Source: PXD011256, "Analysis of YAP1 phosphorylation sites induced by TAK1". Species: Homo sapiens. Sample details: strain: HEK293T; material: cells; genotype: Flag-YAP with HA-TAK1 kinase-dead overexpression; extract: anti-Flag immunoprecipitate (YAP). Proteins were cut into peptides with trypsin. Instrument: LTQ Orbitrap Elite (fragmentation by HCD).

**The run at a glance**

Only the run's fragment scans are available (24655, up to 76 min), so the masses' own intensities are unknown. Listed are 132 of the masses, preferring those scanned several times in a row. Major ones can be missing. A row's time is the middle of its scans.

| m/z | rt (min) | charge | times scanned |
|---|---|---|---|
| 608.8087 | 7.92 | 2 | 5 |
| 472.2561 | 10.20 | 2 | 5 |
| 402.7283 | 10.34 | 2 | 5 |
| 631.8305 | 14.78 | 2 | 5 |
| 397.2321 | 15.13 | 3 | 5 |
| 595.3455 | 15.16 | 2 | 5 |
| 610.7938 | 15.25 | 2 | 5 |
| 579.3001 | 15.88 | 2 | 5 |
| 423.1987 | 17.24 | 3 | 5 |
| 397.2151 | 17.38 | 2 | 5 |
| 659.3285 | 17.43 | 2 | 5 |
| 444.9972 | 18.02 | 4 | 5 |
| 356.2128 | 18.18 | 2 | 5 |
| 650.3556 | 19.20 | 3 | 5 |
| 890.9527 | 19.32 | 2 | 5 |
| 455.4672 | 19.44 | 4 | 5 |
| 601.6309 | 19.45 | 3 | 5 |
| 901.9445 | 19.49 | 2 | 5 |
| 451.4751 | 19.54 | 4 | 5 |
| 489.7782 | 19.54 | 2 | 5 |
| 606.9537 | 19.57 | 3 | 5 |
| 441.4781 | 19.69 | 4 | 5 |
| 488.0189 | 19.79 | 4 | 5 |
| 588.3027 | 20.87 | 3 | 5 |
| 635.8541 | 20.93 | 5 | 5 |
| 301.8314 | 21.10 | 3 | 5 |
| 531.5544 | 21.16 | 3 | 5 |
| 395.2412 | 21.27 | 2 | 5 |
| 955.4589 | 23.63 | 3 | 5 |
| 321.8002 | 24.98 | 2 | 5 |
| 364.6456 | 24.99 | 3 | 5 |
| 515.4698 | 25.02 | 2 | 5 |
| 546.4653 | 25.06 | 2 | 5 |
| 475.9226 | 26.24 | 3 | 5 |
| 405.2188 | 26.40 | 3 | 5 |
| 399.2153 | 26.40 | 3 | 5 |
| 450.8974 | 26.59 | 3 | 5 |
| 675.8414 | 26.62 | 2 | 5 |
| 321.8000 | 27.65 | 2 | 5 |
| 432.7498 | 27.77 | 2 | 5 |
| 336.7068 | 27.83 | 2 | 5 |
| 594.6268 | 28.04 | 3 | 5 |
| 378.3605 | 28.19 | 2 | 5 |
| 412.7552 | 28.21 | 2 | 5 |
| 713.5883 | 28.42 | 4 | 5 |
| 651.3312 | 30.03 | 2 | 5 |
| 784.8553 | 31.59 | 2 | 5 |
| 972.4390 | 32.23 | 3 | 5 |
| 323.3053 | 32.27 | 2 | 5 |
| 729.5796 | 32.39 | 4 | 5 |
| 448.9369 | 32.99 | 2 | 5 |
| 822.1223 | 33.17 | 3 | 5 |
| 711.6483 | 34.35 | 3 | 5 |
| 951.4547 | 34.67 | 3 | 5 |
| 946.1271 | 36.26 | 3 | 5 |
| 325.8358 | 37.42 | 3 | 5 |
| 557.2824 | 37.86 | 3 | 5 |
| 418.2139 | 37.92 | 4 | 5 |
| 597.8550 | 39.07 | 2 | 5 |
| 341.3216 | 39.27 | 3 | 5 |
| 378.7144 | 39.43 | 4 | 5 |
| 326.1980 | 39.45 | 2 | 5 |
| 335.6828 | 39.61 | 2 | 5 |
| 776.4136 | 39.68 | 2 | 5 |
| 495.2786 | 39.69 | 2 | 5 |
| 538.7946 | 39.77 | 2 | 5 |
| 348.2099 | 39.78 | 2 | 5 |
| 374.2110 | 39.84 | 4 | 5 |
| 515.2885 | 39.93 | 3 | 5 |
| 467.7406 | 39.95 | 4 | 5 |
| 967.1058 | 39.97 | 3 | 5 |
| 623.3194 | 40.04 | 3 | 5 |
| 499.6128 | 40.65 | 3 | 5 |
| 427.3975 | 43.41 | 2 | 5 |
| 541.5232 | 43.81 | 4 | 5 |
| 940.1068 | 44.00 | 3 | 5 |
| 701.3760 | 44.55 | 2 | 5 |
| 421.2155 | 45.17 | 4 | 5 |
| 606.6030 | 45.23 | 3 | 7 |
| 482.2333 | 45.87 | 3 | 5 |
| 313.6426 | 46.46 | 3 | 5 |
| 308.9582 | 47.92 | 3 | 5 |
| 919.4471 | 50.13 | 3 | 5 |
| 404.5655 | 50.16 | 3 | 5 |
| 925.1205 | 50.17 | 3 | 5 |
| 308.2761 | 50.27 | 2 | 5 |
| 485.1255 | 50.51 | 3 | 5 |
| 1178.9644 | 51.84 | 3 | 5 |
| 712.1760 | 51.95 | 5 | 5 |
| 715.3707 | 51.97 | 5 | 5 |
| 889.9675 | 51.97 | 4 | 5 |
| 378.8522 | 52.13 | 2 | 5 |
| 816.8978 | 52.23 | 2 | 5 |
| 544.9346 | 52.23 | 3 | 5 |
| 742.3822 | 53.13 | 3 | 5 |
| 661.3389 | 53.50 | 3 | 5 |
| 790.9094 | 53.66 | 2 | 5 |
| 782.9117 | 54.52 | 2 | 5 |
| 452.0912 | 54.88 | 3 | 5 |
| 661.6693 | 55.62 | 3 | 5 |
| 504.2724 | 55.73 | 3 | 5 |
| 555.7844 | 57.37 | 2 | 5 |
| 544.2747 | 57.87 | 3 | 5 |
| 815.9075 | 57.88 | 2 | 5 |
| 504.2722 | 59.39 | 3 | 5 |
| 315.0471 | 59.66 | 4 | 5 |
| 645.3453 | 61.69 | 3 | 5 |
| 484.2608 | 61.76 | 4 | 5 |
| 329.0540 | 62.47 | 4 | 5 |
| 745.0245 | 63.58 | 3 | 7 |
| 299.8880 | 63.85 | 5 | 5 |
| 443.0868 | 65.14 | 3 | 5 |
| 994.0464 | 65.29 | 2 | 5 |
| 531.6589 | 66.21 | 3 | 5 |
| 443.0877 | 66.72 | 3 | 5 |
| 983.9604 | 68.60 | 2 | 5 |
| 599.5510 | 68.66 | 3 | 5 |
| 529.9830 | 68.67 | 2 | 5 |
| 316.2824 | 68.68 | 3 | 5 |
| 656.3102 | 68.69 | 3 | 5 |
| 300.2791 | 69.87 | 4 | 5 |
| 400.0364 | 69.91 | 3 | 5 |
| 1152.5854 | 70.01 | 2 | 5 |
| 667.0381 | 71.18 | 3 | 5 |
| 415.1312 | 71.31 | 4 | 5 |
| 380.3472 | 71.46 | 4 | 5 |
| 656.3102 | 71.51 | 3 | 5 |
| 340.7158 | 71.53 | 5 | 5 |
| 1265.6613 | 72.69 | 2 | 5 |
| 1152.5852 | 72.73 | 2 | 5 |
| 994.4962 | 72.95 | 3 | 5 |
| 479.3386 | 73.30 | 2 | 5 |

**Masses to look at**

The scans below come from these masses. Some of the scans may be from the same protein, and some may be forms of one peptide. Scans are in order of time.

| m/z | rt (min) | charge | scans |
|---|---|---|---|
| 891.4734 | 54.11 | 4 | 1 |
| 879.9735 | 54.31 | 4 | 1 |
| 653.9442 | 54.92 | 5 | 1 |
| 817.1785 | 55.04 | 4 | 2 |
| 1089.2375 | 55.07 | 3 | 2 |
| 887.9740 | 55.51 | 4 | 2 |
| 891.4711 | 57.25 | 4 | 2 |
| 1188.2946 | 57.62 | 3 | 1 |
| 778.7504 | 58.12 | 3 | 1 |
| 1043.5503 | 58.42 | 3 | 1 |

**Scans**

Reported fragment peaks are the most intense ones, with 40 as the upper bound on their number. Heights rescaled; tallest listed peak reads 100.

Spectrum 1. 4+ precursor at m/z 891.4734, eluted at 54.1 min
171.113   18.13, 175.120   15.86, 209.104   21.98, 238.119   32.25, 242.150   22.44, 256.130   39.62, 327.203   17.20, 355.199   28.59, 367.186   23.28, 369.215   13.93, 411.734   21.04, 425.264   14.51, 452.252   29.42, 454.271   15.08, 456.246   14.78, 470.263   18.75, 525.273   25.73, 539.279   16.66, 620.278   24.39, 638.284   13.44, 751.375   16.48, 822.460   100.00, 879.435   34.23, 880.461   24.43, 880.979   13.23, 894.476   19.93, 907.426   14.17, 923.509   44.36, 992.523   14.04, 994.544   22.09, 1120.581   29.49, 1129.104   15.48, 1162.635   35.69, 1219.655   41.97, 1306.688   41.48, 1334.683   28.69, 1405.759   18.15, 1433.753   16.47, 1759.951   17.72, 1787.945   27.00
Assignments: -
Candidate: unidentified

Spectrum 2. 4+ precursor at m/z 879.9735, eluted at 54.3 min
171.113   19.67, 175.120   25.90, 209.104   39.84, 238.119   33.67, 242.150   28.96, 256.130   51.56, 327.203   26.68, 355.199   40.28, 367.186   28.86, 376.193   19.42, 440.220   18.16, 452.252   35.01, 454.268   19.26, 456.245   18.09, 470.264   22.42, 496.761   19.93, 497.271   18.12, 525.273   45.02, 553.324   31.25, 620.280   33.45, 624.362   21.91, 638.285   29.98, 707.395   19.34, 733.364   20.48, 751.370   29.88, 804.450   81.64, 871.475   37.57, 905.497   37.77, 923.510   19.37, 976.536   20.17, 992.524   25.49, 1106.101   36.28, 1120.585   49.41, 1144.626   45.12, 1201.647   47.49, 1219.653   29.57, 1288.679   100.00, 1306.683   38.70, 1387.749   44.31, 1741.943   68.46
Assignments: 175.120 (y1) | 553.324 (y4) | 624.362 (y5) | 707.395 (y6) | 804.450 (y7) | 905.497 (y8) | 976.536 (y9) | 1144.626 (y11) | 1201.647 (y12) | 1288.679 (y13) | 1387.749 (y14) | 1741.943 (y18) | 871.475 (y18 2+) | 1106.101 (y23 2+) | 209.104 (b2) | 638.285 (b7) | 751.370 (b8) | 376.193 (b8 2+) | 440.220 (b9 2+) | 992.524 (b10) | 496.761 (b10 2+) | 525.273 (b11 2+) | 1120.585 (b12) | 1219.653 (b13) | 1306.683 (b14) | 620.280 (b7-H2O) | 733.364 (b8-H2O) | 367.186 (b8-H2O 2+) | 171.113 (int. LG) | 238.119 (int. SPA-H2O) | 242.150 (int. LQ) | 256.130 (int. SPA) | 355.199 (int. AVSP) | 454.268 (int. PTGVV) | 470.264 (int. PGTLT) | 497.271 (int. PASLQ)
Candidate: AHSSPASLQLGAVSPGTLTPTGVVSGPAATPT(-h2o)AQHLR [fairly high]

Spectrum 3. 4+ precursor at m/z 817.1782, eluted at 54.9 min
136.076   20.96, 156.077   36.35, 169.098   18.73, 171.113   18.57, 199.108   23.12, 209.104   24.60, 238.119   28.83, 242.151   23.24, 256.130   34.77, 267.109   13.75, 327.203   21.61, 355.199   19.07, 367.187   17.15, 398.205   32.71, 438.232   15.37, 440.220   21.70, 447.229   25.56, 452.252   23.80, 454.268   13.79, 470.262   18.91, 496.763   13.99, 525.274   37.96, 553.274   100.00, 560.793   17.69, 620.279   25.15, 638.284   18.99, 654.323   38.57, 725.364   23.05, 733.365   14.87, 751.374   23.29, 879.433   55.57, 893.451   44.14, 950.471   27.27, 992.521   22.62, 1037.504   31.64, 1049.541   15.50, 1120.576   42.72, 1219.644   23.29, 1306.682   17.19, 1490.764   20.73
Against scan 2, the neutral mass is about 251.18 Da lighter. The peaks in common include scan 2's b8, b9 2+, b10, b10 2+, b11 2+, b12, b13 and b14. Shifted by that mass: scan 2's y7 to 553.274 (y5 here), y8 to 654.323 (y6 here), y9 to 725.364 (y7 here), y11 to 893.451 (y9 here), y12 to 950.471 (y10 here).
Assignments: 156.077 (y1) | 553.274 (y5) | 654.323 (y6) | 725.364 (y7) | 893.451 (y9) | 447.229 (y9 2+) | 950.471 (y10) | 1037.504 (y11) | 1490.764 (y16) | 209.104 (b2) | 751.374 (b8) | 879.433 (b9) | 440.220 (b9 2+) | 992.521 (b10) | 496.763 (b10 2+) | 1049.541 (b11) | 525.274 (b11 2+) | 1120.576 (b12) | 560.793 (b12 2+) | 1219.644 (b13) | 1306.682 (b14) | 267.109 (y2-NH3) | 620.279 (b7-H2O) | 733.365 (b8-H2O) | 367.187 (b8-H2O 2+) | 169.098 (int. PA) | 171.113 (int. LG) | 199.108 (int. TP) | 238.119 (int. SPA-H2O) | 242.151 (int. LQ) | 256.130 (int. SPA) | 355.199 (int. AVSP) | 398.205 (int. PTAQ) | 454.268 (int. PTGVV) | 470.262 (int. PGTLT)
Candidate: AHSSPASLQLGAVSPGTLTPTGVVSGPAATPTAQH [high]

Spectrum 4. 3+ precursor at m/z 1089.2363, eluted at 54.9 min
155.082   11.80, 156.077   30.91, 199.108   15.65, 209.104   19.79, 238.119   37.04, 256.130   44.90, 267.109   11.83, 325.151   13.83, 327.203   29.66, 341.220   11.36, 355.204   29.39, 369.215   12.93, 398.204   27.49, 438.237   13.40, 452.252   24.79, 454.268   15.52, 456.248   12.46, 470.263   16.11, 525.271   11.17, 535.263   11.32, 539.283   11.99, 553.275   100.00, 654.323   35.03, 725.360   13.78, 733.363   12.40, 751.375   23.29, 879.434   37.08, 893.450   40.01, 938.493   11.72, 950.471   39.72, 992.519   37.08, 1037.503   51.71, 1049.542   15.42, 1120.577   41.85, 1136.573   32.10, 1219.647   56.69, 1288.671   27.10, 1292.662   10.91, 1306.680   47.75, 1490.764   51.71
Same neutral mass as scan 3, in a different charge state and at about the same time. Shared peaks include that scan's y1, y5, y6, y7, y9, y10, y11 and y16.
Assignments: 156.077 (y1) | 553.275 (y5) | 654.323 (y6) | 725.360 (y7) | 893.450 (y9) | 950.471 (y10) | 1037.503 (y11) | 1136.573 (y12) | 1292.662 (y14) | 1490.764 (y16) | 209.104 (b2) | 751.375 (b8) | 879.434 (b9) | 992.519 (b10) | 1049.542 (b11) | 525.271 (b11 2+) | 1120.577 (b12) | 1219.647 (b13) | 1306.680 (b14) | 267.109 (y2-NH3) | 535.263 (y5-H2O) | 733.363 (b8-H2O) | 1288.671 (b14-H2O) | 155.082 (int. PG) | 199.108 (int. TP) | 238.119 (int. SPA-H2O) | 256.130 (int. SPA) | 341.220 (int. LGAV) | 369.215 (int. PASL) | 398.204 (int. PTAQ) | 438.237 (int. PAATP) | 454.268 (int. PTGVV) | 470.263 (int. PGTLT) | 539.283 (int. PAATPT)
Candidate: AHSSPASLQLGAVSPGTLTPTGVVSGPAATPTAQH [high]

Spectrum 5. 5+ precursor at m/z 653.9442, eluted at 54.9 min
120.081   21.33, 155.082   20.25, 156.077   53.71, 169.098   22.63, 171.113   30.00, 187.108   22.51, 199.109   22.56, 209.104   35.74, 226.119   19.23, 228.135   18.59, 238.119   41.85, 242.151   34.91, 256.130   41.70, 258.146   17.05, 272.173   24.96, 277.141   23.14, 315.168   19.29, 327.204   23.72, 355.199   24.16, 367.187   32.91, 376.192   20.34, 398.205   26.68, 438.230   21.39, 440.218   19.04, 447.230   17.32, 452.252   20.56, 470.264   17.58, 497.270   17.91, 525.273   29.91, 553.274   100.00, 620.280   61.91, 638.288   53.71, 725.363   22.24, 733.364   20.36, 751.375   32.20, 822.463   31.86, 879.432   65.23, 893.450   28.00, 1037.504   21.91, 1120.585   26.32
The same neutral mass as scan 3, at another charge and at about the same time. Shared peaks include that scan's b11 2+, b12, y1, y5, y7, y9, y9 2+ and y11.
Assignments: 156.077 (y1) | 553.274 (y5) | 277.141 (y5 2+) | 725.363 (y7) | 893.450 (y9) | 447.230 (y9 2+) | 1037.504 (y11) | 209.104 (b2) | 638.288 (b7) | 751.375 (b8) | 376.192 (b8 2+) | 879.432 (b9) | 440.218 (b9 2+) | 525.273 (b11 2+) | 1120.585 (b12) | 620.280 (b7-H2O) | 733.364 (b8-H2O) | 367.187 (b8-H2O 2+) | 155.082 (int. PG) | 169.098 (int. PA) | 171.113 (int. LG) | 187.108 (int. VS) | 199.109 (int. TP) | 226.119 (int. GPA) | 228.135 (int. GAV) | 238.119 (int. SPA-H2O) | 242.151 (int. LQ) | 256.130 (int. SPA) | 258.146 (int. AVS) | 315.168 (int. GAVS) | 355.199 (int. AVSP) | 398.205 (int. PTAQ) | 470.264 (int. PGTLT) | 497.270 (int. PASLQ)
Candidate: AHSSPASLQLGAVSPGTLTPTGVVSGPAATPTAQH [fairly high]

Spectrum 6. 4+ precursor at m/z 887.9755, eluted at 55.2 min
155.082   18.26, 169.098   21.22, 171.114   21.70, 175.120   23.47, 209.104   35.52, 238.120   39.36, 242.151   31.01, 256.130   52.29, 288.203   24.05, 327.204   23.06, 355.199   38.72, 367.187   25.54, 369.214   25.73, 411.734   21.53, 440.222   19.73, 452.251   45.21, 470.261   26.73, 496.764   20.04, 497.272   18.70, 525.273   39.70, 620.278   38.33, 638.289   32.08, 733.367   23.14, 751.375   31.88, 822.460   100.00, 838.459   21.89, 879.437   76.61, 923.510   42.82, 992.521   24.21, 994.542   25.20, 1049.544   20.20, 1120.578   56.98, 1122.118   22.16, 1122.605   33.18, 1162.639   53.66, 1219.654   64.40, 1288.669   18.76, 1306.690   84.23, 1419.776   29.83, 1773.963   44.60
Assignments: -
Candidate: unidentified

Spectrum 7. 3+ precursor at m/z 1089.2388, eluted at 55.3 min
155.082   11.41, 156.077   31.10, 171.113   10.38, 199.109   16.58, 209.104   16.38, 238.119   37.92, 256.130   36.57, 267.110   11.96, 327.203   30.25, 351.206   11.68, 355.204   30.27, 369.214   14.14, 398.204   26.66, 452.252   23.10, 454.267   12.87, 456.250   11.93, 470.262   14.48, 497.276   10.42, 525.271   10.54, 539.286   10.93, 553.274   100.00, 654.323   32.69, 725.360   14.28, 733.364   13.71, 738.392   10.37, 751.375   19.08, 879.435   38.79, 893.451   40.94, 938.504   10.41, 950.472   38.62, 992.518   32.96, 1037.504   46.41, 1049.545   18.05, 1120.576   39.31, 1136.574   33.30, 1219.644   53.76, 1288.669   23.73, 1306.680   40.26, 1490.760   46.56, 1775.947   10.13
Same precursor as scan 4 and at about the same time. Shared peaks include scan 4's y5, y6, y7, y9, y10, y11, y12 and y16.
Assignments: 156.077 (y1) | 553.274 (y5) | 654.323 (y6) | 725.360 (y7) | 893.451 (y9) | 950.472 (y10) | 1037.504 (y11) | 1136.574 (y12) | 1490.760 (y16) | 209.104 (b2) | 751.375 (b8) | 879.435 (b9) | 992.518 (b10) | 1049.545 (b11) | 525.271 (b11 2+) | 1120.576 (b12) | 1219.644 (b13) | 1306.680 (b14) | 1775.947 (b19) | 267.110 (y2-NH3) | 733.364 (b8-H2O) | 1288.669 (b14-H2O) | 155.082 (int. PG) | 171.113 (int. LG) | 199.109 (int. TP) | 238.119 (int. SPA-H2O) | 256.130 (int. SPA) | 369.214 (int. PASL) | 398.204 (int. PTAQ) | 454.267 (int. PTGVV) | 470.262 (int. PGTLT) | 497.276 (int. PASLQ) | 539.286 (int. PAATPT)
Candidate: AHSSPASLQLGAVSPGTLTPTGVVSGPAATPTAQH [high]

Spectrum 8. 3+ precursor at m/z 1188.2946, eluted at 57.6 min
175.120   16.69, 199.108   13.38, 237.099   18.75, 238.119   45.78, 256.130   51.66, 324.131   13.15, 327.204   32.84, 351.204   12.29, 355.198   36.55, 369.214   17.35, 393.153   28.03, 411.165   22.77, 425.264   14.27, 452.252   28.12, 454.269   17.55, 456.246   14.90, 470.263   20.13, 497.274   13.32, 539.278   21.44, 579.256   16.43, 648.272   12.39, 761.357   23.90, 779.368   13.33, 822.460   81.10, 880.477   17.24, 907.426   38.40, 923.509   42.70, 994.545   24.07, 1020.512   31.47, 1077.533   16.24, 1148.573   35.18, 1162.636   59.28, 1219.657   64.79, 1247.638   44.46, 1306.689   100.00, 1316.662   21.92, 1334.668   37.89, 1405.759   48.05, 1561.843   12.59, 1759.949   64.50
Assignments: 175.120 (y1) | 425.264 (y3) | 822.460 (y7) | 923.509 (y8) | 994.545 (y9) | 1162.636 (y11) | 1219.657 (y12) | 1306.689 (y13) | 1405.759 (y14) | 1561.843 (y16) | 1759.949 (y18) | 880.477 (y18 2+) | 237.099 (b2) | 324.131 (b3) | 411.165 (b4) | 579.256 (b6) | 779.368 (b8) | 907.426 (b9) | 1020.512 (b10) | 1077.533 (b11) | 1148.573 (b12) | 1247.638 (b13) | 1334.668 (b14) | 393.153 (b4-H2O) | 648.272 (b7-H2O) | 761.357 (b8-H2O) | 1316.662 (b14-H2O) | 199.108 (int. TP) | 238.119 (int. SPA-H2O) | 256.130 (int. SPA) | 355.198 (int. AVSP) | 369.214 (int. PASL) | 454.269 (int. PTGVV) | 470.263 (int. PGTLT) | 497.274 (int. PASLQ)
Candidate: (fo)-AHSSPASLQLGAVSPGTLTPTGVVSGPAATPTAQHLR [fairly high]

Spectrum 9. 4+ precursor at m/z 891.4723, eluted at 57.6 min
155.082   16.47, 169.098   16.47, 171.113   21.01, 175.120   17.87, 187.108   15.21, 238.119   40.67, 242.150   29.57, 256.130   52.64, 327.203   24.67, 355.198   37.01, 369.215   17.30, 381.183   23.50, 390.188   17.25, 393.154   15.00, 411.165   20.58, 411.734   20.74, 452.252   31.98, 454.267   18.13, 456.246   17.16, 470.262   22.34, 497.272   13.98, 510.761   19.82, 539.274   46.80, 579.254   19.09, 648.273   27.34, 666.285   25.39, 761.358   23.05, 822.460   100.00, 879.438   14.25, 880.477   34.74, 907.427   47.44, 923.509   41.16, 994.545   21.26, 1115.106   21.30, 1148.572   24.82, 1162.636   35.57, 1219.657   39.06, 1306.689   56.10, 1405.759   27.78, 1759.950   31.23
Assignments: 175.120 (y1) | 822.460 (y7) | 411.734 (y7 2+) | 923.509 (y8) | 994.545 (y9) | 1162.636 (y11) | 1219.657 (y12) | 1306.689 (y13) | 1405.759 (y14) | 1759.950 (y18) | 880.477 (y18 2+) | 1115.106 (y23 2+) | 411.165 (b4) | 579.254 (b6) | 666.285 (b7) | 390.188 (b8 2+) | 907.427 (b9) | 510.761 (b10 2+) | 539.274 (b11 2+) | 1148.572 (b12) | 393.154 (b4-H2O) | 648.273 (b7-H2O) | 761.358 (b8-H2O) | 381.183 (b8-H2O 2+) | 879.438 (a9) | 155.082 (int. PG) | 169.098 (int. PA) | 171.113 (int. LG) | 187.108 (int. VS) | 238.119 (int. SPA-H2O) | 242.150 (int. LQ) | 256.130 (int. SPA) | 355.198 (int. AVSP) | 369.215 (int. PASL) | 454.267 (int. PTGVV) | 470.262 (int. PGTLT) | 497.272 (int. PASLQ)
Candidate: (fo)-AHSSPASLQLGAVSPGTLTPTGVVSGPAATPTAQHLR [low]; AHS(fo)SPASLQLGAVSPGTLTPTGVVSGPAATPTAQHLR [very low]; AHSS(fo)PASLQLGAVSPGTLTPTGVVSGPAATPTAQHLR [very low]

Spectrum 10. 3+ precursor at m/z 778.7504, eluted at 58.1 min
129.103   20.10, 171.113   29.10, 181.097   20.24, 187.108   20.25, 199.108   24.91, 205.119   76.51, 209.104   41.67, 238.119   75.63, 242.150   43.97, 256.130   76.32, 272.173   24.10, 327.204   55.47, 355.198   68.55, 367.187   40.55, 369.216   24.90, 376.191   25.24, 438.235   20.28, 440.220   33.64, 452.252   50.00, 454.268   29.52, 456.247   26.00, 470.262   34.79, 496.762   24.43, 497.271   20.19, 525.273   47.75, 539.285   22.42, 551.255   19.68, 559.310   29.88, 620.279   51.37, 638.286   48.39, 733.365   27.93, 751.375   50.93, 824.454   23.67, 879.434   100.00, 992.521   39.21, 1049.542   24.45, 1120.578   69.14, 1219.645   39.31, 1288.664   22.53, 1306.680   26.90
Relative to scan 3, the neutral mass is about 931.45 Da lighter. The peaks in common include that scan's b9 2+, b10, b10 2+, b11, b11 2+, b12, b13 and b14. Shifted by that mass: that scan's y16 to 559.310 (y6 here).
Assignments: 205.119 (y2) | 559.310 (y6) | 209.104 (b2) | 551.255 (b6) | 638.286 (b7) | 751.375 (b8) | 376.191 (b8 2+) | 879.434 (b9) | 440.220 (b9 2+) | 992.521 (b10) | 496.762 (b10 2+) | 1049.542 (b11) | 525.273 (b11 2+) | 1120.578 (b12) | 1219.645 (b13) | 1306.680 (b14) | 187.108 (y2-H2O) | 620.279 (b7-H2O) | 733.365 (b8-H2O) | 367.187 (b8-H2O 2+) | 1288.664 (b14-H2O) | 171.113 (int. LG) | 181.097 (int. TP-H2O) | 199.108 (int. TP) | 238.119 (int. SPA-H2O) | 242.150 (int. LQ) | 256.130 (int. SPA) | 355.198 (int. AVSP) | 369.216 (int. PASL) | 454.268 (int. PTGVV) | 470.262 (int. PGTLT) | 497.271 (int. PASLQ)
Candidate: AHSSPASLQLGAVSPGTLTPTGVVS [high]

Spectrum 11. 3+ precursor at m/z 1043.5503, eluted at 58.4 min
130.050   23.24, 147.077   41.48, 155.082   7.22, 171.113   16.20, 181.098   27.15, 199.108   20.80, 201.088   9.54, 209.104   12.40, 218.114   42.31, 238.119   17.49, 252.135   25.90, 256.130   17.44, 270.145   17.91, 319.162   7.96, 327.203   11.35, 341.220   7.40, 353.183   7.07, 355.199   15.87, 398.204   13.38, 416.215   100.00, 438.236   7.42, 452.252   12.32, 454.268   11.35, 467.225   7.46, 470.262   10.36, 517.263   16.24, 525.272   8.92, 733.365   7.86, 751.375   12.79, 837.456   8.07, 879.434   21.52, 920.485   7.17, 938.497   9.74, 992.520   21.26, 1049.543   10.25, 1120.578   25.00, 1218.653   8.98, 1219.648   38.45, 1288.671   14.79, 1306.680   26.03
Relative to scan 3, the neutral mass is about 137.05 Da lighter. The peaks in common include that scan's b8, b9, b10, b11, b11 2+, b12, b13 and b14. Shifted by that mass: that scan's y5 to 416.215 (y4 here), y6 to 517.263 (y5 here).
Assignments: 147.077 (y1) | 218.114 (y2) | 319.162 (y3) | 416.215 (y4) | 517.263 (y5) | 209.104 (b2) | 751.375 (b8) | 879.434 (b9) | 992.520 (b10) | 1049.543 (b11) | 525.272 (b11 2+) | 1120.578 (b12) | 1219.648 (b13) | 1306.680 (b14) | 130.050 (y1-NH3) | 201.088 (y2-NH3) | 398.204 (y4-H2O) | 733.365 (b8-H2O) | 1288.671 (b14-H2O) | 155.082 (int. PG) | 171.113 (int. LG) | 181.098 (int. TP-H2O) | 199.108 (int. TP) | 238.119 (int. SPA-H2O) | 252.135 (int. ATP-H2O) | 256.130 (int. SPA) | 270.145 (int. ATP) | 341.220 (int. LGAV) | 355.199 (int. AVSP) | 438.236 (int. PAATP) | 454.268 (int. PTGVV) | 470.262 (int. PGTLT)
Candidate: AHSSPASLQLGAVSPGTLTPTGVVSGPAATPTAQ [fairly high]

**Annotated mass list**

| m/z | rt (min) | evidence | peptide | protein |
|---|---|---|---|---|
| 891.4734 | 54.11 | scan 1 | unassigned | - |
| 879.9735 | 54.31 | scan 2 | AHSSPASLQLGAVSPGTLTPTGVVSGPAATPT(-h2o)AQHLR | YAP1 |
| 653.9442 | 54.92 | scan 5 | AHSSPASLQLGAVSPGTLTPTGVVSGPAATPTAQH | YAP1 |
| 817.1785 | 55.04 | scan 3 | AHSSPASLQLGAVSPGTLTPTGVVSGPAATPTAQH | YAP1 |
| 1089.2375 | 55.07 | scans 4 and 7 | AHSSPASLQLGAVSPGTLTPTGVVSGPAATPTAQH | YAP1 |
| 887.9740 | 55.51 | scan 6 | unassigned | - |
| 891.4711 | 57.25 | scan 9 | (fo)-AHSSPASLQLGAVSPGTLTPTGVVSGPAATPTAQHLR (site uncertain) | YAP1 |
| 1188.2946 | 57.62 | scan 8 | (fo)-AHSSPASLQLGAVSPGTLTPTGVVSGPAATPTAQHLR | YAP1 |
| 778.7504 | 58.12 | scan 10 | AHSSPASLQLGAVSPGTLTPTGVVS | YAP1 |
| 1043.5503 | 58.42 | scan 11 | AHSSPASLQLGAVSPGTLTPTGVVSGPAATPTAQ | YAP1 |

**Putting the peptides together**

- Scans 2, 3, 4, 5, 7, 8, 9, 10 and 11: 4 peptides of Transcriptional coactivator YAP1 (YAP1, P46937). These scans cover residues 125-161 of its 504 residues.